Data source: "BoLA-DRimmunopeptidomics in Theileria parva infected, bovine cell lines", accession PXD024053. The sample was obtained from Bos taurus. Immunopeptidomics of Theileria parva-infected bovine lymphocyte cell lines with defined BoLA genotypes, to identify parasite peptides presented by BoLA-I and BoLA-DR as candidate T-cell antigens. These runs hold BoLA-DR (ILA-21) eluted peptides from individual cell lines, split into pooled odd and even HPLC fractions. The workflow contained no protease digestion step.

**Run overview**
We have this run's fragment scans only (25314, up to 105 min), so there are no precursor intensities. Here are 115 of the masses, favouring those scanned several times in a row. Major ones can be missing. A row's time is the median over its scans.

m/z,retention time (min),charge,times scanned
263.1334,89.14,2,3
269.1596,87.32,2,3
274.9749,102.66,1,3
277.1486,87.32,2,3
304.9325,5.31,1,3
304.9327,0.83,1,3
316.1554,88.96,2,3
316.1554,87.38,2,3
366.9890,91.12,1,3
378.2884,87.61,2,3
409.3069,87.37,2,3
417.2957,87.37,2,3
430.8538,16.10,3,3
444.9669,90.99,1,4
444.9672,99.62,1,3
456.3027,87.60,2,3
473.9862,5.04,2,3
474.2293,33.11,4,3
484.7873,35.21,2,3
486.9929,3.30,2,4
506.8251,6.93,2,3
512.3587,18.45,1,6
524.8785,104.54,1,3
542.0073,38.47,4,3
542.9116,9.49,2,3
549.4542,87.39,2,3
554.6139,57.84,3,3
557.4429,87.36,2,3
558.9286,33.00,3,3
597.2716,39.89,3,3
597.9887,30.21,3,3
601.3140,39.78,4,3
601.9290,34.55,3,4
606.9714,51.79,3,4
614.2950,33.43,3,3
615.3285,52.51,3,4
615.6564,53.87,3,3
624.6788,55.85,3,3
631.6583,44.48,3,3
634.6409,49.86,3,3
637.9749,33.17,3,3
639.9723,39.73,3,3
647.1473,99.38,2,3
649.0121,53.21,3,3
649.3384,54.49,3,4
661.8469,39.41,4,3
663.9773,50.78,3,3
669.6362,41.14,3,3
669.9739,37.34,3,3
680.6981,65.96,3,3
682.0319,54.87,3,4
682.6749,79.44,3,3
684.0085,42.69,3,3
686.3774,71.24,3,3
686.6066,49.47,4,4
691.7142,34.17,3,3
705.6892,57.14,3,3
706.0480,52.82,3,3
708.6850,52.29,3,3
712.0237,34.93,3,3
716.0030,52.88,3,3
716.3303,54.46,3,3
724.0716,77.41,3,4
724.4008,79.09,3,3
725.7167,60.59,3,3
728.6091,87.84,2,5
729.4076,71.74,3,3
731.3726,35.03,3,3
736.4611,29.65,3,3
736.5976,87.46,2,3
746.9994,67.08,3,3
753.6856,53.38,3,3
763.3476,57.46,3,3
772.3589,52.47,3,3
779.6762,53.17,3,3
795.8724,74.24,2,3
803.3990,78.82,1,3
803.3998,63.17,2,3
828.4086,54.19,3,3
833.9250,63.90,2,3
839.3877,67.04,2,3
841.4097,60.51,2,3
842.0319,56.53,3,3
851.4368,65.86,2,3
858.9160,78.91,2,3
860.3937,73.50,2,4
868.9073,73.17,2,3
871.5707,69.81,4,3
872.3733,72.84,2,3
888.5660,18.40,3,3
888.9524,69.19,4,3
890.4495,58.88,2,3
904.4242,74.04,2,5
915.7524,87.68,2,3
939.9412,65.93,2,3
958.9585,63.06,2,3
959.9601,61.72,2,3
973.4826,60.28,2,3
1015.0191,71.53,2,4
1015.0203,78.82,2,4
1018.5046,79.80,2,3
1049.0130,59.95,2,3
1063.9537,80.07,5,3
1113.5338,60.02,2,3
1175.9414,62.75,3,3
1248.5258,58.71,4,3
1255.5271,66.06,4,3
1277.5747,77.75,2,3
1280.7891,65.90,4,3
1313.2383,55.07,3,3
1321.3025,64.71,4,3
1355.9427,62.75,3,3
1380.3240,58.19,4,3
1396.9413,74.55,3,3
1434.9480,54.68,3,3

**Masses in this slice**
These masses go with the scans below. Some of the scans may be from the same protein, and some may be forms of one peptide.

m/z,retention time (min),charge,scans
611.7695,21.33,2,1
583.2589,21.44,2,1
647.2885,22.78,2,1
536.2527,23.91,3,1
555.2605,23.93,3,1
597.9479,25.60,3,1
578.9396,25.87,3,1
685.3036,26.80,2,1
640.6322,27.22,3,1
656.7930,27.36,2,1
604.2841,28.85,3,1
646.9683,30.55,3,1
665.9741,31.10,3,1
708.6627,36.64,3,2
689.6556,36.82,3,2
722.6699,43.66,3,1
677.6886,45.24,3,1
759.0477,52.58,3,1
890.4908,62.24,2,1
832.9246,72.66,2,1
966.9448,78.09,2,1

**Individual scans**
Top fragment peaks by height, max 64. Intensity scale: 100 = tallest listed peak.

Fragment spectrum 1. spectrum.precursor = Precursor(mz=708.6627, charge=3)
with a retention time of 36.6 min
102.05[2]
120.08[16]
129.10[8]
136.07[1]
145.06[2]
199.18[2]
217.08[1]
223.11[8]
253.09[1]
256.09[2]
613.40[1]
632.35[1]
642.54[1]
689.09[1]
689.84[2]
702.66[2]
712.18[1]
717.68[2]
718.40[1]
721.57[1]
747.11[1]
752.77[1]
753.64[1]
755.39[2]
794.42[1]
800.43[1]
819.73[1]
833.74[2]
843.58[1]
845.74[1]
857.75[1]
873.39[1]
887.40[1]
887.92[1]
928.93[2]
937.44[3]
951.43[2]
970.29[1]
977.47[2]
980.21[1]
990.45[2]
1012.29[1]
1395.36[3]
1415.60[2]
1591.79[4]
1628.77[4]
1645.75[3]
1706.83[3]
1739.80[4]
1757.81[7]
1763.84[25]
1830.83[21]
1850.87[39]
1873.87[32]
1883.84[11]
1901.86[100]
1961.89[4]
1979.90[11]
Top hit: GSESGDNVRSSAGAVRDAGGAFG
Reliability: 99%
Protein: ATPase inhibitor, mitochondrial (ATP5IF1, P01096)
Labelled peaks:
- immonium E, 102.05
- immonium F, 120.08
- b2, 145.06
- internal SE, 217.08
- y2, 223.11
- b3-H2O, 256.09
- y15²⁺, 689.84
- prec-H2O³⁺, 702.66
- b19²⁺, 887.40
- b21²⁺, 951.43
- y11, 977.47
- y21²⁺, 990.45
- y17, 1591.79
- b17, 1645.75
- y18, 1706.83
- y19, 1763.84
- b20, 1830.83
- y20, 1850.87
- a21, 1873.87
- b21-H2O, 1883.84
- b21, 1901.86
- y21-H2O, 1961.89
- y21, 1979.90

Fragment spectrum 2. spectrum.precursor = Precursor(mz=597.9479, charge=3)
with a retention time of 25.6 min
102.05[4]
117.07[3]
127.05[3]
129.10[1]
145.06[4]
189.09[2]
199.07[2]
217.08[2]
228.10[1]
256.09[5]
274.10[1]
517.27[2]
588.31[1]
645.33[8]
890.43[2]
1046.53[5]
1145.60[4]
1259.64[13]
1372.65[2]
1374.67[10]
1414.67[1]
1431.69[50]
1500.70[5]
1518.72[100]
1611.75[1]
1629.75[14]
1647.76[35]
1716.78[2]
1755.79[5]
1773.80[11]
Against scan 1, this peptide measures about 332.14 Da lighter. Recurring here: scan 1's b2. Moved by the same mass: that scan's y11 to 645.33 (y7 here), y17 to 1259.64 (y13 here), y18 to 1374.67 (y14 here), y19 to 1431.69 (y15 here), y20 to 1518.72 (y16 here).
Top hit: GSESGDNVRSSAGAVRDAG
Reliability: 99%
Protein: ATPase inhibitor, mitochondrial (ATP5IF1, P01096)
Labelled peaks:
- immonium E, 102.05
- a2, 117.07
- b2-H2O, 127.05
- b2, 145.06
- internal SE-CO, 189.09
- internal SE-H2O, 199.07
- internal SE, 217.08
- b3-H2O, 256.09
- b3, 274.10
- y5, 517.27
- y6, 588.31
- y7, 645.33
- y10, 890.43
- y11, 1046.53
- y12, 1145.60
- y13, 1259.64
- y14, 1374.67
- y15-NH3, 1414.67
- y15, 1431.69
- y16-H2O, 1500.70
- y16, 1518.72
- y17-H2O, 1629.75
- y17, 1647.76
- b18, 1716.78

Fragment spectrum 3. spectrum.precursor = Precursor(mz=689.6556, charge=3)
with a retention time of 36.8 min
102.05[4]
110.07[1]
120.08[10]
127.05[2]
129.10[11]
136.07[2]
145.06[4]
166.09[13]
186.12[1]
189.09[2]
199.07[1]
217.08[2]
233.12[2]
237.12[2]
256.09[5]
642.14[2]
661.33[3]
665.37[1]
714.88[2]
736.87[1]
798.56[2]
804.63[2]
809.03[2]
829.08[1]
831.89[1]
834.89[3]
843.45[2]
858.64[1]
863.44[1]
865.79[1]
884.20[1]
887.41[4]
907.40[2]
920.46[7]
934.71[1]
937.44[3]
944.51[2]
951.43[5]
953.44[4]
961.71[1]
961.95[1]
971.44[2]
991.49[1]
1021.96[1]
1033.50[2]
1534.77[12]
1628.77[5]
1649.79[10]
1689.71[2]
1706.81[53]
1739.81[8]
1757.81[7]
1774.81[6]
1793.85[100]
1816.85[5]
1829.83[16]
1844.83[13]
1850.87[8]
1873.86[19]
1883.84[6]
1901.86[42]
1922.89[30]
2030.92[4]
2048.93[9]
Against scan 1, this peptide measures about 57.02 Da lighter. Shared peaks include scan 1's b2, b19²⁺, b21 and b21²⁺. Moved by the same mass, divided by the ion's charge: that scan's y2 to 166.09 (y1 here), y11 to 920.46 (y10 here), y15²⁺ to 661.33 (y14²⁺ here), y17 to 1534.77 (y16 here), y18 to 1649.79 (y17 here).
Top hit: GSESGDNVRSSAGAVRDAGGAF
Reliability: 99%
Protein: ATPase inhibitor, mitochondrial (ATP5IF1, P01096)
Labelled peaks:
- immonium E, 102.05
- immonium F, 120.08
- b2-H2O, 127.05
- b2, 145.06
- y1, 166.09
- internal SE-CO, 189.09
- internal SE-H2O, 199.07
- internal SE, 217.08
- y2, 237.12
- b3-H2O, 256.09
- y14²⁺, 661.33
- y9, 863.44
- b19²⁺, 887.41
- b20-NH3²⁺, 907.40
- y10, 920.46
- b21²⁺, 951.43
- y20-NH3²⁺, 953.44
- y20²⁺, 961.95
- y11, 991.49
- y16, 1534.77
- y17, 1649.79
- y18, 1706.81
- y19, 1793.85
- a21, 1873.86
- b21-H2O, 1883.84
- b21, 1901.86
- y20, 1922.89

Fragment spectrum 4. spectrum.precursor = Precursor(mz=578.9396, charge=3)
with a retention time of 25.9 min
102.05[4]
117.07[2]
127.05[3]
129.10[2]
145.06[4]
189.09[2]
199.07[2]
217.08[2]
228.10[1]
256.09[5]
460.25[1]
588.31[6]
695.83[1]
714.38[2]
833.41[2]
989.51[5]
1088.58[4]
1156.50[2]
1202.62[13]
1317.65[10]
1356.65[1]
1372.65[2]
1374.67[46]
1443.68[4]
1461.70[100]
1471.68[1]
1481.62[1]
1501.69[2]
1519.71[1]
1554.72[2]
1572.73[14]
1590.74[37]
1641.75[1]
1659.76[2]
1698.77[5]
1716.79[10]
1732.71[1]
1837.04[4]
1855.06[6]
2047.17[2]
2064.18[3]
Relative to scan 2, this peptide measures about 57.02 Da lighter. The peaks in common include scan 2's b2. Shifted by that mass: scan 2's y5 to 460.25 (y4 here), y7 to 588.31 (y6 here), y10 to 833.41 (y9 here), y11 to 989.51 (y10 here), y12 to 1088.58 (y11 here).
Top hit: GSESGDNVRSSAGAVRDA
Reliability: 99%
Protein: ATPase inhibitor, mitochondrial (ATP5IF1, P01096)
Labelled peaks:
- immonium E, 102.05
- a2, 117.07
- b2-H2O, 127.05
- b2, 145.06
- internal SE-CO, 189.09
- internal SE-H2O, 199.07
- internal SE, 217.08
- b3-H2O, 256.09
- y4, 460.25
- y6, 588.31
- y9, 833.41
- y10, 989.51
- y11, 1088.58
- y12, 1202.62
- y13, 1317.65
- y14-H2O, 1356.65
- y14, 1374.67
- y15-H2O, 1443.68
- y15, 1461.70
- y16-H2O, 1572.73
- y16, 1590.74
- y17-H2O, 1659.76

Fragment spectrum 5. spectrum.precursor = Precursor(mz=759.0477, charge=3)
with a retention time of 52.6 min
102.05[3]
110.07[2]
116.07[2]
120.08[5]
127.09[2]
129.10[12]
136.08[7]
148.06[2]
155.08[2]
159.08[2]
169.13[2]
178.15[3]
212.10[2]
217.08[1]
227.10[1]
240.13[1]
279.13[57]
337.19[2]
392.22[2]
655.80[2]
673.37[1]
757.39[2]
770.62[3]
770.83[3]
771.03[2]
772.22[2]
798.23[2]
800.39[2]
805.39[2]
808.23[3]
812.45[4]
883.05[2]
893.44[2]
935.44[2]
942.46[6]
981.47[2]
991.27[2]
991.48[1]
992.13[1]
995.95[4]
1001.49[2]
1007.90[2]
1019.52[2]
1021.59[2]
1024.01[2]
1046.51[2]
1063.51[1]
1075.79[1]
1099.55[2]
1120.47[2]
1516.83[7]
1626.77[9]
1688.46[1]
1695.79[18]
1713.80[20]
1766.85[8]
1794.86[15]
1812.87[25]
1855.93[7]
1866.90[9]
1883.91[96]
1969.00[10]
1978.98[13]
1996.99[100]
Top hit: DEFKRKYSNEDTLSVALPY
Reliability: 90%
Protein: Elongation factor 1-gamma (EEF1G, Q3SZV3)
Labelled peaks:
- immonium E, 102.05
- immonium F, 120.08
- immonium Y, 136.08
- a2, 217.08
- y2, 279.13
- y3, 392.22
- y14²⁺, 800.39
- b16²⁺, 942.46
- b13, 1626.77
- b14-H2O, 1695.79
- b14, 1713.80
- b15-H2O, 1794.86
- b15, 1812.87
- b16, 1883.91
- a17, 1969.00
- b17-H2O, 1978.98
- b17, 1996.99

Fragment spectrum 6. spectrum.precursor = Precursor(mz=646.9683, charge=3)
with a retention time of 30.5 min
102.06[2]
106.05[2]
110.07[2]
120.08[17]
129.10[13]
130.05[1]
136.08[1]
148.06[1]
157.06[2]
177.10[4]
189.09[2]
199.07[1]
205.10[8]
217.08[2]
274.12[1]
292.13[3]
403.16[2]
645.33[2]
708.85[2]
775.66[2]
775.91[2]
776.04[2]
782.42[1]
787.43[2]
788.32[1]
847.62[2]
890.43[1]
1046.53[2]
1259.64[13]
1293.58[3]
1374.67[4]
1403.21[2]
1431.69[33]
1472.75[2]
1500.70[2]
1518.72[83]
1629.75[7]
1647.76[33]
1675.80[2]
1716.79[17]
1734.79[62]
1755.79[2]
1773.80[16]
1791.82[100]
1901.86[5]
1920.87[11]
Relative to scan 2, the neutral mass is about 147.06 Da heavier. Shared peaks include that scan's y7, y10, y11, y13, y14, y15, y16 and y17. Shifted by that mass: that scan's b2 to 292.13 (b3 here).
Top hit: FGSESGDNVRSSAGAVRDAG
Reliability: 99%
Protein: ATPase inhibitor, mitochondrial (ATP5IF1, P01096)
Labelled peaks:
- immonium E, 102.06
- immonium F, 120.08
- a2, 177.10
- internal SE-CO, 189.09
- internal SE-H2O, 199.07
- b2, 205.10
- internal SE, 217.08
- b3-H2O, 274.12
- b3, 292.13
- b4-H2O, 403.16
- y7, 645.33
- y10, 890.43
- y11, 1046.53
- y13, 1259.64
- y14, 1374.67
- y15, 1431.69
- y16, 1518.72
- y17-H2O, 1629.75
- y17, 1647.76
- y18-H2O, 1716.79
- y18, 1734.79
- y19-H2O, 1773.80
- y19, 1791.82

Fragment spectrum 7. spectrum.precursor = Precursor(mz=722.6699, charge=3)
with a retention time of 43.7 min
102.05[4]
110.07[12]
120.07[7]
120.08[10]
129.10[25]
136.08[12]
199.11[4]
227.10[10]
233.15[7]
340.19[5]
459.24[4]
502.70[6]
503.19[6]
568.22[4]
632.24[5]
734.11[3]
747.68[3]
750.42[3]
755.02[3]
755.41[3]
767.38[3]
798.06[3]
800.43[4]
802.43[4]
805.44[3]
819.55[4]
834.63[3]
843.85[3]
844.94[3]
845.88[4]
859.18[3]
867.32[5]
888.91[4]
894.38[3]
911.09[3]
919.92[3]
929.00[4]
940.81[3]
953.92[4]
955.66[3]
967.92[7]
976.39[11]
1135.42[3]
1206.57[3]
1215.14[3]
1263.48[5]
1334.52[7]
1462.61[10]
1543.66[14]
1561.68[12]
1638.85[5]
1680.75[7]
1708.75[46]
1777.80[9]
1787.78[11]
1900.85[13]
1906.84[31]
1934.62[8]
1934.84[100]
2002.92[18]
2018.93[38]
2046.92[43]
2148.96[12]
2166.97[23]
Top hit: YDSHYNSHMQAKVFPEIT-[Amidated]
Reliability: 90%
Protein: Lysosome-associated membrane glycoprotein 3 (LAMP3, A7MBJ8)
Labelled peaks:
- immonium E, 102.05
- immonium H, 110.07
- immonium F, 120.08
- immonium Y, 136.08
- internal PE-CO, 199.11
- internal PE, 227.10
- internal PEI, 340.19
- b8²⁺, 502.70
- b4, 503.19
- b9²⁺, 568.22
- b10²⁺, 632.24
- b14-H2O²⁺, 845.88
- b7, 867.32
- b16²⁺, 967.92
- b9, 1135.42
- b10, 1263.48
- b11, 1334.52
- b12, 1462.61
- b13-H2O, 1543.66
- b13, 1561.68
- a14, 1680.75
- b14, 1708.75
- b15-H2O, 1787.78
- a16, 1906.84
- b16, 1934.84

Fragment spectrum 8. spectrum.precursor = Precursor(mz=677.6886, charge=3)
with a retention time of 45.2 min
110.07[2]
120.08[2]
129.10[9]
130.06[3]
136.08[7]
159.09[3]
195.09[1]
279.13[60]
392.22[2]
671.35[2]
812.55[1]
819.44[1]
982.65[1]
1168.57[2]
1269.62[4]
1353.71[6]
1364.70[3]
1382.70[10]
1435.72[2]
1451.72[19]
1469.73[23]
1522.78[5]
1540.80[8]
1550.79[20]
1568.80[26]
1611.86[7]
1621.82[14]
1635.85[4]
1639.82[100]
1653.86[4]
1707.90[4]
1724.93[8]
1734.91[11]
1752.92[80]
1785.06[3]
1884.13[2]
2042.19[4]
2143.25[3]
Relative to scan 5, the neutral mass is about 244.08 Da lighter. Shared peaks include that scan's y2 and y3. Moved by the same mass: that scan's b13 to 1382.70 (b11 here), b14 to 1469.73 (b12 here), b15 to 1568.80 (b13 here), b16 to 1639.82 (b14 here), b17 to 1752.92 (b15 here).
Top hit: FKRKYSNEDTLSVALPY
Reliability: 90%
Protein: Elongation factor 1-gamma (EEF1G, Q3SZV3)
Labelled peaks:
- immonium F, 120.08
- immonium Y, 136.08
- y2, 279.13
- y3, 392.22
- b9, 1168.57
- b10, 1269.62
- b11-H2O, 1364.70
- b11, 1382.70
- b12-H2O, 1451.72
- b12, 1469.73
- a13, 1540.80
- b13-H2O, 1550.79
- b13, 1568.80
- b14-H2O, 1621.82
- b14, 1639.82
- a15, 1724.93
- b15-H2O, 1734.91
- b15, 1752.92

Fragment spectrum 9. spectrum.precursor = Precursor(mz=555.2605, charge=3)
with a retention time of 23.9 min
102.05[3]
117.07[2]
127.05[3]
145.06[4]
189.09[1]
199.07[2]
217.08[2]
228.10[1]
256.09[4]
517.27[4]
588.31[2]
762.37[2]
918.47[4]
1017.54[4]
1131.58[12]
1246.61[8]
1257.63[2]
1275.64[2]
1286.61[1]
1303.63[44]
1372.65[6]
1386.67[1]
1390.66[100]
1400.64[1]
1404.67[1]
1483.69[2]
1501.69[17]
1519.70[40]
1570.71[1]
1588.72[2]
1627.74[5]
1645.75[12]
Relative to scan 4, the neutral mass is about 71.04 Da lighter. Recurring here: that scan's b2. Moved by the same mass: that scan's y6 to 517.27 (y5 here), y9 to 762.37 (y8 here), y10 to 918.47 (y9 here), y11 to 1017.54 (y10 here), y12 to 1131.58 (y11 here).
Top hit: GSESGDNVRSSAGAVRD
Reliability: 99%
Protein: ATPase inhibitor, mitochondrial (ATP5IF1, P01096)
Labelled peaks:
- immonium E, 102.05
- a2, 117.07
- b2-H2O, 127.05
- b2, 145.06
- internal SE-CO, 189.09
- internal SE-H2O, 199.07
- internal SE, 217.08
- b3-H2O, 256.09
- y5, 517.27
- y6, 588.31
- y8, 762.37
- y9, 918.47
- y10, 1017.54
- y11, 1131.58
- y12, 1246.61
- y13-NH3, 1286.61
- y13, 1303.63
- y14-H2O, 1372.65
- y14, 1390.66
- y15-H2O, 1501.69
- y15, 1519.70
- y16-H2O, 1588.72

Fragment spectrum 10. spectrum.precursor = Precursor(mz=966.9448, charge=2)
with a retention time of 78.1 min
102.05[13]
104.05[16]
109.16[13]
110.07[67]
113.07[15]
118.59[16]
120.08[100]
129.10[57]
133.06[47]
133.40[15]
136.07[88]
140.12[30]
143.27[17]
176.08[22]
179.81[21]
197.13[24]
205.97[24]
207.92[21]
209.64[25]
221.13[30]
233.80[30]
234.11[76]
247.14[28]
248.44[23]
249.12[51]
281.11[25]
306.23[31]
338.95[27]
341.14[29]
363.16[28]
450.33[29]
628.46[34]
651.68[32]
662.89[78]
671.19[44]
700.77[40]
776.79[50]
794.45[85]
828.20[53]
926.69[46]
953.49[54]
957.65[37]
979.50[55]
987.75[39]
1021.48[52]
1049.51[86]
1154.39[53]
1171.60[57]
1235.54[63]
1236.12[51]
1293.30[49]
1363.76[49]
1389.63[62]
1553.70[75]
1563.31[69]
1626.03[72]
Top hit: FVLEFHFEPNEYFTN
Reliability: 90%
Protein: Nucleosome assembly protein 1-like 1 (NAP1L1, A6H767)
Labelled peaks:
- immonium E, 102.05
- immonium H, 110.07
- immonium F, 120.08
- y1, 133.06
- immonium Y, 136.07
- y2, 234.11
- b2, 247.14
- internal EPN, 341.14
- y3-H2O, 363.16
- b8, 1049.51
- b11, 1389.63

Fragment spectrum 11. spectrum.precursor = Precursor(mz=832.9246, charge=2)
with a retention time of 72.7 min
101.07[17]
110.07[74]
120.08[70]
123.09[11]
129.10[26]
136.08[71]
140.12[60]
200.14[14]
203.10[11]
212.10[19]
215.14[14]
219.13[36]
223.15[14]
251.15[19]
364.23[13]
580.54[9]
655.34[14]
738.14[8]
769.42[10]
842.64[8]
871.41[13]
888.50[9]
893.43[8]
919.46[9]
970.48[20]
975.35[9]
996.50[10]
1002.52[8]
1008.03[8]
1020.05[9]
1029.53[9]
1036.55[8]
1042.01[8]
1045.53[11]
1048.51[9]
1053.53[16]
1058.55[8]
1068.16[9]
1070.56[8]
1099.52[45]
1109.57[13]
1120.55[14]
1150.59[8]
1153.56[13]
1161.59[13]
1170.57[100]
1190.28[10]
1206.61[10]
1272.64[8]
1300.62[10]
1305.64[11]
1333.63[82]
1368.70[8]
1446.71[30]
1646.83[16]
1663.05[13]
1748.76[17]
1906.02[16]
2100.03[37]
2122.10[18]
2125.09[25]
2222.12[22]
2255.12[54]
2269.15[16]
Top hit: KSYYISEVEAYLTV
Reliability: 99%
Protein: Lysosome-associated membrane glycoprotein 3 (LAMP3, A7MBJ8)
Labelled peaks:
- immonium Y, 136.08
- y2, 219.13
- b5, 655.34
- b7, 871.41
- b8, 970.48
- b9, 1099.52
- b10, 1170.57
- a11, 1305.64
- b11, 1333.63
- b12, 1446.71

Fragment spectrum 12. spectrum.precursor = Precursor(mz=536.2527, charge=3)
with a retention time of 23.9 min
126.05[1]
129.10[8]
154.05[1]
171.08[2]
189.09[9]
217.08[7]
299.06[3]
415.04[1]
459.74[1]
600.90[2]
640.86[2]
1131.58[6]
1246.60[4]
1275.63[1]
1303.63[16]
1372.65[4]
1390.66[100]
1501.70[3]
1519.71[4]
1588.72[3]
Against scan 9, the neutral mass is about 57.02 Da lighter. Shared peaks include that scan's y11, y12, y13, y14 and y15.
Top hit: SESGDNVRSSAGAVRD
Reliability: 90%
Protein: ATPase inhibitor, mitochondrial (ATP5IF1, P01096)
Labelled peaks:
- a2, 189.09
- b2, 217.08
- y9²⁺, 459.74
- y11, 1131.58
- y12, 1246.60
- y13, 1303.63
- y14-H2O, 1372.65
- y14, 1390.66
- y15-H2O, 1501.70
- y15, 1519.71

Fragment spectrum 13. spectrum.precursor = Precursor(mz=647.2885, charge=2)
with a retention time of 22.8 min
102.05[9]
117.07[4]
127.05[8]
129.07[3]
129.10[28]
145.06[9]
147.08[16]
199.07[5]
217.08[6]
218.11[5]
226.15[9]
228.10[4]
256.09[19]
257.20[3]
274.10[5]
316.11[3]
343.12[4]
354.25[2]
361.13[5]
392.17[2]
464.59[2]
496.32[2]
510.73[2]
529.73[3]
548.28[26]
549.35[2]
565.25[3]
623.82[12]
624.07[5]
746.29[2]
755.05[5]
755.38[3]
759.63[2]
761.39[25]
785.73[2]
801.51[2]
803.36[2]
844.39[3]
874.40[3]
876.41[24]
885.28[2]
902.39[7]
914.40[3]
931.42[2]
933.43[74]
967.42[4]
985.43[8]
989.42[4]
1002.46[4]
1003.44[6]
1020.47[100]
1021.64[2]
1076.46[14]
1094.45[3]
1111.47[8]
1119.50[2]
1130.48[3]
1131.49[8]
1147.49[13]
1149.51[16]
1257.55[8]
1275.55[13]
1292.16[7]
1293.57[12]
Against scan 9, this peptide measures about 370.20 Da lighter. Recurring here: that scan's b2. Moved by the same mass: that scan's y5 to 147.08 (y2 here), y6 to 218.11 (y3 here), y8 to 392.17 (y5 here), y9 to 548.28 (y6 here), y11 to 761.39 (y8 here).
Top hit: GSESGDNVRSSAGA
Reliability: 99%
Protein: ATPase inhibitor, mitochondrial (ATP5IF1, P01096)
Labelled peaks:
- immonium E, 102.05
- a2, 117.07
- b2-H2O, 127.05
- y2-H2O, 129.07
- b2, 145.06
- y2, 147.08
- internal SE-H2O, 199.07
- internal SE, 217.08
- y3, 218.11
- b3-H2O, 256.09
- b3, 274.10
- b4-H2O, 343.12
- b4, 361.13
- y5, 392.17
- y11²⁺, 510.73
- b11-H2O²⁺, 529.73
- y6, 548.28
- b12-H2O²⁺, 565.25
- b8, 746.29
- y8, 761.39
- a9, 874.40
- y9, 876.41
- b9, 902.39
- y10, 933.43
- b10, 989.42
- y11-H2O, 1002.46
- y11-NH3, 1003.44
- y11, 1020.47
- b11, 1076.46
- a12, 1119.50
- y12-H2O, 1131.49
- b12, 1147.49
- y12, 1149.51
- prec, 1293.57

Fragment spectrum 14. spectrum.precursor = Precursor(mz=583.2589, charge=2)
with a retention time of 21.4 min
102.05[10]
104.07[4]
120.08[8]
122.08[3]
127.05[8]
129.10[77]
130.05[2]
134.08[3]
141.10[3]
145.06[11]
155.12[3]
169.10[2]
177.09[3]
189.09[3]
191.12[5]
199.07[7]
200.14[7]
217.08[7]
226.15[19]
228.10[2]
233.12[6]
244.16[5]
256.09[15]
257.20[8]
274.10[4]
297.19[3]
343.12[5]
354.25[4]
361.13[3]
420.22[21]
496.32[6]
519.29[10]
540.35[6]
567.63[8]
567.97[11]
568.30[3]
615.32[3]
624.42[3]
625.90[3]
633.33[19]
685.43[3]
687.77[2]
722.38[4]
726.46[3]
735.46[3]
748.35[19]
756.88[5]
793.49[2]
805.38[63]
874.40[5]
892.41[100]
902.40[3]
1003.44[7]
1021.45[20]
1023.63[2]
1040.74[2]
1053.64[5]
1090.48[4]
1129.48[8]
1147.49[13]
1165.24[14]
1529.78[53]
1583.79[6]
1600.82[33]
Compared with scan 13, this peptide measures about 128.06 Da lighter. Recurring here: that scan's b2, b3, b4 and b9. Moved by the same mass: scan 13's y6 to 420.22 (y4 here), y8 to 633.33 (y6 here), y9 to 748.35 (y7 here), y10 to 805.38 (y8 here), y11 to 892.41 (y9 here).
Top hit: GSESGDNVRSSA
Reliability: 99%
Protein: ATPase inhibitor, mitochondrial (ATP5IF1, P01096)
Labelled peaks:
- immonium E, 102.05
- b2-H2O, 127.05
- b2, 145.06
- y2, 177.09
- internal SE-CO, 189.09
- internal SE-H2O, 199.07
- internal SE, 217.08
- b3-H2O, 256.09
- b3, 274.10
- b4-H2O, 343.12
- b4, 361.13
- y4, 420.22
- y5, 519.29
- y6-H2O, 615.32
- y6, 633.33
- y7, 748.35
- y8, 805.38
- y9-H2O, 874.40
- y9, 892.41
- b9, 902.40
- y10-H2O, 1003.44
- y10, 1021.45

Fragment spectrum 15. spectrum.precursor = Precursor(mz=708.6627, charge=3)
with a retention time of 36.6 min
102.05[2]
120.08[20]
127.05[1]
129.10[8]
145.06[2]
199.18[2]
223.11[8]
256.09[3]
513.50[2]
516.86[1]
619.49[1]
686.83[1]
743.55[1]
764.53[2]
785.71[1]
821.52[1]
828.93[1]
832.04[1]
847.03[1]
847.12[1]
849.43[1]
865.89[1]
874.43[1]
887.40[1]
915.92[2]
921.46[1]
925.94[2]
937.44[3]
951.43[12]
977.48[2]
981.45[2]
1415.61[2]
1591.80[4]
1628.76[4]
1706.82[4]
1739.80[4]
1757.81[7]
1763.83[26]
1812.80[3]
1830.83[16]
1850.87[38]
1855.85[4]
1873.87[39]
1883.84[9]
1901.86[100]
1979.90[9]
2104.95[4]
Same precursor as scan 1 and at about the same time. The peaks in common include scan 1's b21²⁺, y2, y11, y17, y18, y19, y20 and y21.
Top hit: GSESGDNVRSSAGAVRDAGGAFG
Reliability: 90%
Protein: ATPase inhibitor, mitochondrial (ATP5IF1, P01096)
Labelled peaks:
- immonium E, 102.05
- immonium F, 120.08
- b2-H2O, 127.05
- b2, 145.06
- y2, 223.11
- b3-H2O, 256.09
- b19²⁺, 887.40
- b20²⁺, 915.92
- y20²⁺, 925.94
- b21²⁺, 951.43
- y11, 977.48
- y21-H2O²⁺, 981.45
- y17, 1591.80
- y18, 1706.82
- y19, 1763.83
- b20-H2O, 1812.80
- b20, 1830.83
- y20, 1850.87
- a21, 1873.87
- b21-H2O, 1883.84
- b21, 1901.86
- y21, 1979.90

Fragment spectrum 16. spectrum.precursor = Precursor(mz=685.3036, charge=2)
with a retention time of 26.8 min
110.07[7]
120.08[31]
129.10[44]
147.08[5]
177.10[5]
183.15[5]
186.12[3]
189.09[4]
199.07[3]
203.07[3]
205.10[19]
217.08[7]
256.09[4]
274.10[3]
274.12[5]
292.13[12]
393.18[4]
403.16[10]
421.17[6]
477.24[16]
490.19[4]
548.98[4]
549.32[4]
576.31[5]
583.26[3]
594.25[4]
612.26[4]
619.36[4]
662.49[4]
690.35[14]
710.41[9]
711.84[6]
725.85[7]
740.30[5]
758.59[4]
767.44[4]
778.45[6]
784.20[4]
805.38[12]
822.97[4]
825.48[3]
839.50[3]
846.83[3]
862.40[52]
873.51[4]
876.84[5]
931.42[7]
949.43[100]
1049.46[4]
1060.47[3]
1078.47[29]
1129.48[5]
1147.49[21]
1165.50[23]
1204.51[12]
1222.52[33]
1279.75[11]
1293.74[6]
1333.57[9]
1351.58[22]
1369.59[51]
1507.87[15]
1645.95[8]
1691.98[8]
Compared with scan 6, the neutral mass is about 569.29 Da lighter. Shared peaks include that scan's b2 and b3. Moved by the same mass: that scan's y11 to 477.24 (y5 here), y13 to 690.35 (y7 here), y14 to 805.38 (y8 here), y15 to 862.40 (y9 here), y16 to 949.43 (y10 here).
Top hit: FGSESGDNVRSSAG
Reliability: 99%
Protein: ATPase inhibitor, mitochondrial (ATP5IF1, P01096)
Labelled peaks:
- immonium F, 120.08
- y2, 147.08
- a2, 177.10
- internal SE-CO, 189.09
- internal SE-H2O, 199.07
- b2, 205.10
- internal SE, 217.08
- internal GSE-H2O, 256.09
- internal GSE, 274.10
- b3-H2O, 274.12
- b3, 292.13
- a4, 393.18
- b4-H2O, 403.16
- b4, 421.17
- y5, 477.24
- b5-H2O, 490.19
- y6, 576.31
- y12²⁺, 583.26
- b12²⁺, 612.26
- y7, 690.35
- y8, 805.38
- y9, 862.40
- y10-H2O, 931.42
- y10, 949.43
- b10, 1049.46
- y11-H2O, 1060.47
- y11, 1078.47
- y12-H2O, 1147.49
- y12, 1165.50
- y13-H2O, 1204.51
- y13, 1222.52
- prec, 1369.59

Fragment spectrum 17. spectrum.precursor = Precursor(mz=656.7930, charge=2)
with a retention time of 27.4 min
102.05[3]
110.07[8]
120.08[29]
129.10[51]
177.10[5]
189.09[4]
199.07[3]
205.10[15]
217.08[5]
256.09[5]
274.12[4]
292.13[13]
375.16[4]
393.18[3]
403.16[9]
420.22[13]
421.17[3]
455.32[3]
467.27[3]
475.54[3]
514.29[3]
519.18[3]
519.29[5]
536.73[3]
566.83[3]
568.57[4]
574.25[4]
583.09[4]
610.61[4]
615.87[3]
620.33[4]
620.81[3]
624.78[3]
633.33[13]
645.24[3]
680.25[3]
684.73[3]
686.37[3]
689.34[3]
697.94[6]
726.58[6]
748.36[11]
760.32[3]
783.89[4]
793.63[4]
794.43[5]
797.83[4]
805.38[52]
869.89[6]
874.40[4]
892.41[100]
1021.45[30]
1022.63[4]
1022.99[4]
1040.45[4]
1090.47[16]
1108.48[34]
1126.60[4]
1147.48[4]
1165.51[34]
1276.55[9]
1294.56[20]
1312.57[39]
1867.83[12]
Compared with scan 16, the neutral mass is about 57.02 Da lighter. Shared peaks include that scan's b2, b3 and b4. Shifted by that mass: scan 16's y5 to 420.22 (y4 here), y6 to 519.29 (y5 here), y7 to 633.33 (y6 here), y8 to 748.36 (y7 here), y9 to 805.38 (y8 here).
Top hit: FGSESGDNVRSSA
Reliability: 99%
Protein: ATPase inhibitor, mitochondrial (ATP5IF1, P01096)
Labelled peaks:
- immonium E, 102.05
- immonium F, 120.08
- a2, 177.10
- internal SE-CO, 189.09
- internal SE-H2O, 199.07
- b2, 205.10
- internal SE, 217.08
- b3-H2O, 274.12
- b3, 292.13
- a4, 393.18
- b4-H2O, 403.16
- y4, 420.22
- b4, 421.17
- y5, 519.29
- y12-H2O²⁺, 574.25
- y6, 633.33
- b7, 680.25
- y7, 748.36
- y8, 805.38
- y9-H2O, 874.40
- y9, 892.41
- y10, 1021.45
- y11-H2O, 1090.47
- y11, 1108.48
- y12, 1165.51
- prec, 1312.57

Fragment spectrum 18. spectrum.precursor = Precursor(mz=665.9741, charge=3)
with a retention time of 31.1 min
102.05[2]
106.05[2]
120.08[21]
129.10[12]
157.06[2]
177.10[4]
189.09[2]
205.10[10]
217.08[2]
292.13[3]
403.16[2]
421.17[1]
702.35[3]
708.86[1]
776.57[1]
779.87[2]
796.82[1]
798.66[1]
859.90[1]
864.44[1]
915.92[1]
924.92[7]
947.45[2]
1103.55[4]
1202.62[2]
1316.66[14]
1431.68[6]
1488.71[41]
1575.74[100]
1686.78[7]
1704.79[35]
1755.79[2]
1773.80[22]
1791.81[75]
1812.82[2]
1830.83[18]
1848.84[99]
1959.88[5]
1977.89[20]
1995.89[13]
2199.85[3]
Relative to scan 6, this peptide measures about 57.02 Da heavier. Shared peaks include that scan's b2 and b3. Shifted by that mass: that scan's y7 to 702.35 (y8 here), y10 to 947.45 (y11 here), y11 to 1103.55 (y12 here), y13 to 1316.66 (y14 here), y14 to 1431.68 (y15 here).
Top hit: FGSESGDNVRSSAGAVRDAGG
Reliability: 99%
Protein: ATPase inhibitor, mitochondrial (ATP5IF1, P01096)
Labelled peaks:
- immonium E, 102.05
- immonium F, 120.08
- a2, 177.10
- internal SE-CO, 189.09
- b2, 205.10
- internal SE, 217.08
- b3, 292.13
- b4-H2O, 403.16
- b4, 421.17
- y8, 702.35
- y17-NH3²⁺, 779.87
- y20-H2O²⁺, 915.92
- y20²⁺, 924.92
- y11, 947.45
- y12, 1103.55
- y13, 1202.62
- y14, 1316.66
- y15, 1431.68
- y16, 1488.71
- y17, 1575.74
- y18-H2O, 1686.78
- y18, 1704.79
- y19-H2O, 1773.80
- y19, 1791.81
- y20-H2O, 1830.83
- y20, 1848.84

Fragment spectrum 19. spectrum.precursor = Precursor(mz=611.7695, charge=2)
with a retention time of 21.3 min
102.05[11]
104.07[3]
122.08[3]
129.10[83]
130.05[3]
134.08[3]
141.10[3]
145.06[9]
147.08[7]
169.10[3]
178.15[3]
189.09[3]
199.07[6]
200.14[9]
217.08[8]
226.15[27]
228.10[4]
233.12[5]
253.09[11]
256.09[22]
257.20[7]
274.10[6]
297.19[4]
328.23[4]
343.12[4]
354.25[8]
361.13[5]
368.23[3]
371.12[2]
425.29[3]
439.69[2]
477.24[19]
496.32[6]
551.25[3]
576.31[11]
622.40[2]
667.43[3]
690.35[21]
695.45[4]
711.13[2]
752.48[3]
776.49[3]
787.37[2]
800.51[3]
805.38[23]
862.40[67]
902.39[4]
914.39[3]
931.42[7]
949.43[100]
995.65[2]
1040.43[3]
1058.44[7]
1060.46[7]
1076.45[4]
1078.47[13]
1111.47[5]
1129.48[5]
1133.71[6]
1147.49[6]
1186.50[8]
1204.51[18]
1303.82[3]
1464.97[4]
Compared with scan 14, this peptide measures about 57.02 Da heavier. Recurring here: scan 14's b2, b3, b4 and b9. Shifted by that mass: scan 14's y4 to 477.24 (y5 here), y5 to 576.31 (y6 here), y6 to 690.35 (y7 here), y7 to 805.38 (y8 here), y8 to 862.40 (y9 here).
Top hit: GSESGDNVRSSAG
Reliability: 99%
Protein: ATPase inhibitor, mitochondrial (ATP5IF1, P01096)
Labelled peaks:
- immonium E, 102.05
- b2, 145.06
- y2, 147.08
- internal SE-CO, 189.09
- internal SE-H2O, 199.07
- internal SE, 217.08
- b3-H2O, 256.09
- b3, 274.10
- b4-H2O, 343.12
- b4, 361.13
- y5, 477.24
- y6, 576.31
- y7, 690.35
- y8-H2O, 787.37
- y8, 805.38
- y9, 862.40
- b9, 902.39
- y10-H2O, 931.42
- y10, 949.43
- b11-H2O, 1058.44
- y11-H2O, 1060.46
- b11, 1076.45
- y11, 1078.47
- b12-H2O, 1129.48
- b12, 1147.49

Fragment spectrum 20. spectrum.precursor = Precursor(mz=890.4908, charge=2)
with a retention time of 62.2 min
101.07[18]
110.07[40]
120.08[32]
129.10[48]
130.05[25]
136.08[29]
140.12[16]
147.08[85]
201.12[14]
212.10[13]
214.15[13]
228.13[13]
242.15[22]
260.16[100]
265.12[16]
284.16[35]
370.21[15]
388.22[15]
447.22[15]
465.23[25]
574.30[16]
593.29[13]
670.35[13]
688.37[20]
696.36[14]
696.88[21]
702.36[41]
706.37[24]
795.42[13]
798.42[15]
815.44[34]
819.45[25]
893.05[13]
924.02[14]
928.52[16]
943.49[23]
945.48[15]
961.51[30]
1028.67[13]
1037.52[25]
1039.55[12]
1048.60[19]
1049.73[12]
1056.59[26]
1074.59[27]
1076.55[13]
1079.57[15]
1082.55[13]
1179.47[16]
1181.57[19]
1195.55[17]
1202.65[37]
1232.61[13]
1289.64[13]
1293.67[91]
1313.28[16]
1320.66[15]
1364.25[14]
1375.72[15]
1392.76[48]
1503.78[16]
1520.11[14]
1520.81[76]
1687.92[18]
Top hit: LSTYLQLKTMNVQLQ
Reliability: 99%
Protein: Lysosome-associated membrane glycoprotein 3 (LAMP3, A7MBJ8)
Labelled peaks:
- immonium Q, 101.07
- y1-NH3, 130.05
- immonium Y, 136.08
- y1, 147.08
- b2, 201.12
- internal VQ, 228.13
- y2-H2O, 242.15
- y2, 260.16
- internal TY, 265.12
- b3-H2O, 284.16
- y3-H2O, 370.21
- y3, 388.22
- b4-H2O, 447.22
- b4, 465.23
- b6-H2O, 688.37
- b12²⁺, 696.88
- b6, 706.37
- b7, 819.45
- y8-H2O, 943.49
- y8, 961.51
- b9, 1048.60
- y9-H2O, 1056.59
- y9, 1074.59
- y10, 1202.65
- b11, 1293.67
- b12-NH3, 1375.72
- b12, 1392.76
- b13-NH3, 1503.78
- b13, 1520.81

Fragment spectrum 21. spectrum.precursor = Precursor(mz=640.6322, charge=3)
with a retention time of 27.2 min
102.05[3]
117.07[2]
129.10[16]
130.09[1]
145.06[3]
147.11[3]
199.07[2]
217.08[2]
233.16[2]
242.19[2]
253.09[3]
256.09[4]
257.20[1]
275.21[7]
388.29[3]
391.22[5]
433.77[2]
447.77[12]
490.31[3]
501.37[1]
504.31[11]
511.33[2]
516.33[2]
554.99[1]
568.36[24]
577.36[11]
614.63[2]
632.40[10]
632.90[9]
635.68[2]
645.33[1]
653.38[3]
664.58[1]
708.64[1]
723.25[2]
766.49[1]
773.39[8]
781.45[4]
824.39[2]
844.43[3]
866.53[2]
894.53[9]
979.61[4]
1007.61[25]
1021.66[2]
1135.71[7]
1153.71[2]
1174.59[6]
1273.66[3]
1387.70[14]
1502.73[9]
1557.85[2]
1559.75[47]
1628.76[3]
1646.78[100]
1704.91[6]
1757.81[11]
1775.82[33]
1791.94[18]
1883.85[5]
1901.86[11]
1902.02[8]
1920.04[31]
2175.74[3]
Relative to scan 2, this peptide measures about 128.05 Da heavier. The peaks in common include that scan's b2. Moved by the same mass: that scan's y5 to 645.33 (y7 here), y7 to 773.39 (y9 here), y11 to 1174.59 (y13 here), y12 to 1273.66 (y14 here), y13 to 1387.70 (y15 here).
Top hit: GSESGDNVRSSAGAVRDAGGA
Reliability: 99%
Protein: ATPase inhibitor, mitochondrial (ATP5IF1, P01096)
Labelled peaks:
- immonium E, 102.05
- a2, 117.07
- b2, 145.06
- internal SE-H2O, 199.07
- internal SE, 217.08
- b3-H2O, 256.09
- y7, 645.33
- y9, 773.39
- y10, 844.43
- y13, 1174.59
- y14, 1273.66
- y15, 1387.70
- y16, 1502.73
- y17, 1559.75
- y18-H2O, 1628.76
- y18, 1646.78
- y19-H2O, 1757.81
- y19, 1775.82

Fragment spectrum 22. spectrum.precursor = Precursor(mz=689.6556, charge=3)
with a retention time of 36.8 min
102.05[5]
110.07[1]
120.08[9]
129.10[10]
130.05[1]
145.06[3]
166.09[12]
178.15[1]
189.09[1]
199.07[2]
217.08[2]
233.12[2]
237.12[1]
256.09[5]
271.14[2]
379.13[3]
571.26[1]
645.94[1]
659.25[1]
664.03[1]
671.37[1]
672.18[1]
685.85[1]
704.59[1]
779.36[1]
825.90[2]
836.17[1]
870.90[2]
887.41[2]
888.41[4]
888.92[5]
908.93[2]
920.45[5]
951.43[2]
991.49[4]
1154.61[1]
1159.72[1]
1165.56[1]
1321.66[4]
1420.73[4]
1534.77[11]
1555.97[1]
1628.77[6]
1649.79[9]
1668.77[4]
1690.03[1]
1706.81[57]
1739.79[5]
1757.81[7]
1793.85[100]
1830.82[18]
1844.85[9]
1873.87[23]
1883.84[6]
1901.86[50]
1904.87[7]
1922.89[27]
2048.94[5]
Same precursor as scan 3 and at about the same time. The peaks in common include that scan's y2, y10, y11, y16, y17, y18, y19 and y20.
Top hit: GSESGDNVRSSAGAVRDAGGAF
Reliability: 99%
Protein: ATPase inhibitor, mitochondrial (ATP5IF1, P01096)
Labelled peaks:
- immonium E, 102.05
- immonium F, 120.08
- b2, 145.06
- y1, 166.09
- internal SE-CO, 189.09
- internal SE-H2O, 199.07
- internal SE, 217.08
- y2, 237.12
- b3-H2O, 256.09
- b19²⁺, 887.41
- y10, 920.45
- b21²⁺, 951.43
- y11, 991.49
- y13, 1165.56
- y14, 1321.66
- y15, 1420.73
- y16, 1534.77
- y17, 1649.79
- y18, 1706.81
- y19, 1793.85
- b20, 1830.82
- a21, 1873.87
- b21-H2O, 1883.84
- b21, 1901.86
- y20-H2O, 1904.87
- y20, 1922.89

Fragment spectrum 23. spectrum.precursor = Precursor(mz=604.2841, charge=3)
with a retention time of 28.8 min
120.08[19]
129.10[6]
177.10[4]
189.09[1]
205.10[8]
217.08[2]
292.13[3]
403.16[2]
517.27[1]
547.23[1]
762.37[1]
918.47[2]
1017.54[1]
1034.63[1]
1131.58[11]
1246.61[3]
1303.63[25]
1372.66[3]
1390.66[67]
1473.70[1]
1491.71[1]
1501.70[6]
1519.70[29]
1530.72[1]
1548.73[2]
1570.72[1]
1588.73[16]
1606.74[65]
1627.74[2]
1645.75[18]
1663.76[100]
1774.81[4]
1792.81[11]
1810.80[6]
Relative to scan 6, the neutral mass is about 128.05 Da lighter. The peaks in common include that scan's b2 and b3. Shifted by that mass: that scan's y7 to 517.27 (y5 here), y10 to 762.37 (y8 here), y11 to 918.47 (y9 here), y13 to 1131.58 (y11 here), y14 to 1246.61 (y12 here).
Top hit: FGSESGDNVRSSAGAVRD
Reliability: 99%
Protein: ATPase inhibitor, mitochondrial (ATP5IF1, P01096)
Labelled peaks:
- immonium F, 120.08
- a2, 177.10
- internal SE-CO, 189.09
- b2, 205.10
- internal SE, 217.08
- b3, 292.13
- b4-H2O, 403.16
- y5, 517.27
- y8, 762.37
- y9, 918.47
- y10, 1017.54
- y11, 1131.58
- y12, 1246.61
- y13, 1303.63
- y14-H2O, 1372.66
- y14, 1390.66
- y15-H2O, 1501.70
- y15, 1519.70
- y16-H2O, 1588.73
- y16, 1606.74
- y17-H2O, 1645.75
- y17, 1663.76

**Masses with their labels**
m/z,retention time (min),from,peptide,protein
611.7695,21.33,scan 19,GSESGDNVRSSAG,ATP5IF1
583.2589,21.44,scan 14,GSESGDNVRSSA,ATP5IF1
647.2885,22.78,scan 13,GSESGDNVRSSAGA,ATP5IF1
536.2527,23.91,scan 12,SESGDNVRSSAGAVRD,ATP5IF1
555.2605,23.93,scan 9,GSESGDNVRSSAGAVRD,ATP5IF1
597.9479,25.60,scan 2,GSESGDNVRSSAGAVRDAG,ATP5IF1
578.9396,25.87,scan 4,GSESGDNVRSSAGAVRDA,ATP5IF1
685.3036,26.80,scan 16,FGSESGDNVRSSAG,ATP5IF1
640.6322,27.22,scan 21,GSESGDNVRSSAGAVRDAGGA,ATP5IF1
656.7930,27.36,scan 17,FGSESGDNVRSSA,ATP5IF1
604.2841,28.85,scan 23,FGSESGDNVRSSAGAVRD,ATP5IF1
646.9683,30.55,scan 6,FGSESGDNVRSSAGAVRDAG,ATP5IF1
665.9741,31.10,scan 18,FGSESGDNVRSSAGAVRDAGG,ATP5IF1
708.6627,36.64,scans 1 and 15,GSESGDNVRSSAGAVRDAGGAFG,ATP5IF1
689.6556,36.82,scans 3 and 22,GSESGDNVRSSAGAVRDAGGAF,ATP5IF1
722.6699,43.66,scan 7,YDSHYNSHMQAKVFPEIT-[Amidated],LAMP3
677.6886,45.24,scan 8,FKRKYSNEDTLSVALPY,EEF1G
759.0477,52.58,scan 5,DEFKRKYSNEDTLSVALPY,EEF1G
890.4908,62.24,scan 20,LSTYLQLKTMNVQLQ,LAMP3
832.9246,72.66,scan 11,KSYYISEVEAYLTV,LAMP3
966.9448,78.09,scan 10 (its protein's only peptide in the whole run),FVLEFHFEPNEYFTN,NAP1L1 (rests on one peptide)

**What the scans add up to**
- Scans 1, 2, 3, 4, 6, 9, 12, 13, 14, 15, 16, 17, 18, 19, 21, 22 and 23: 15 peptides of ATPase inhibitor, mitochondrial (ATP5IF1, P01096). These scans cover residues 25-48 of its 109 residues.
- Scans 5 and 8: 2 peptides of Elongation factor 1-gamma (EEF1G, Q3SZV3). These scans cover residues 294-312 of its 440 residues.
- Scans 7, 11 and 20: 3 peptides of Lysosome-associated membrane glycoprotein 3 (LAMP3, A7MBJ8). These scans cover residues 21-38, 314-327 and 362-376 of its 433 residues.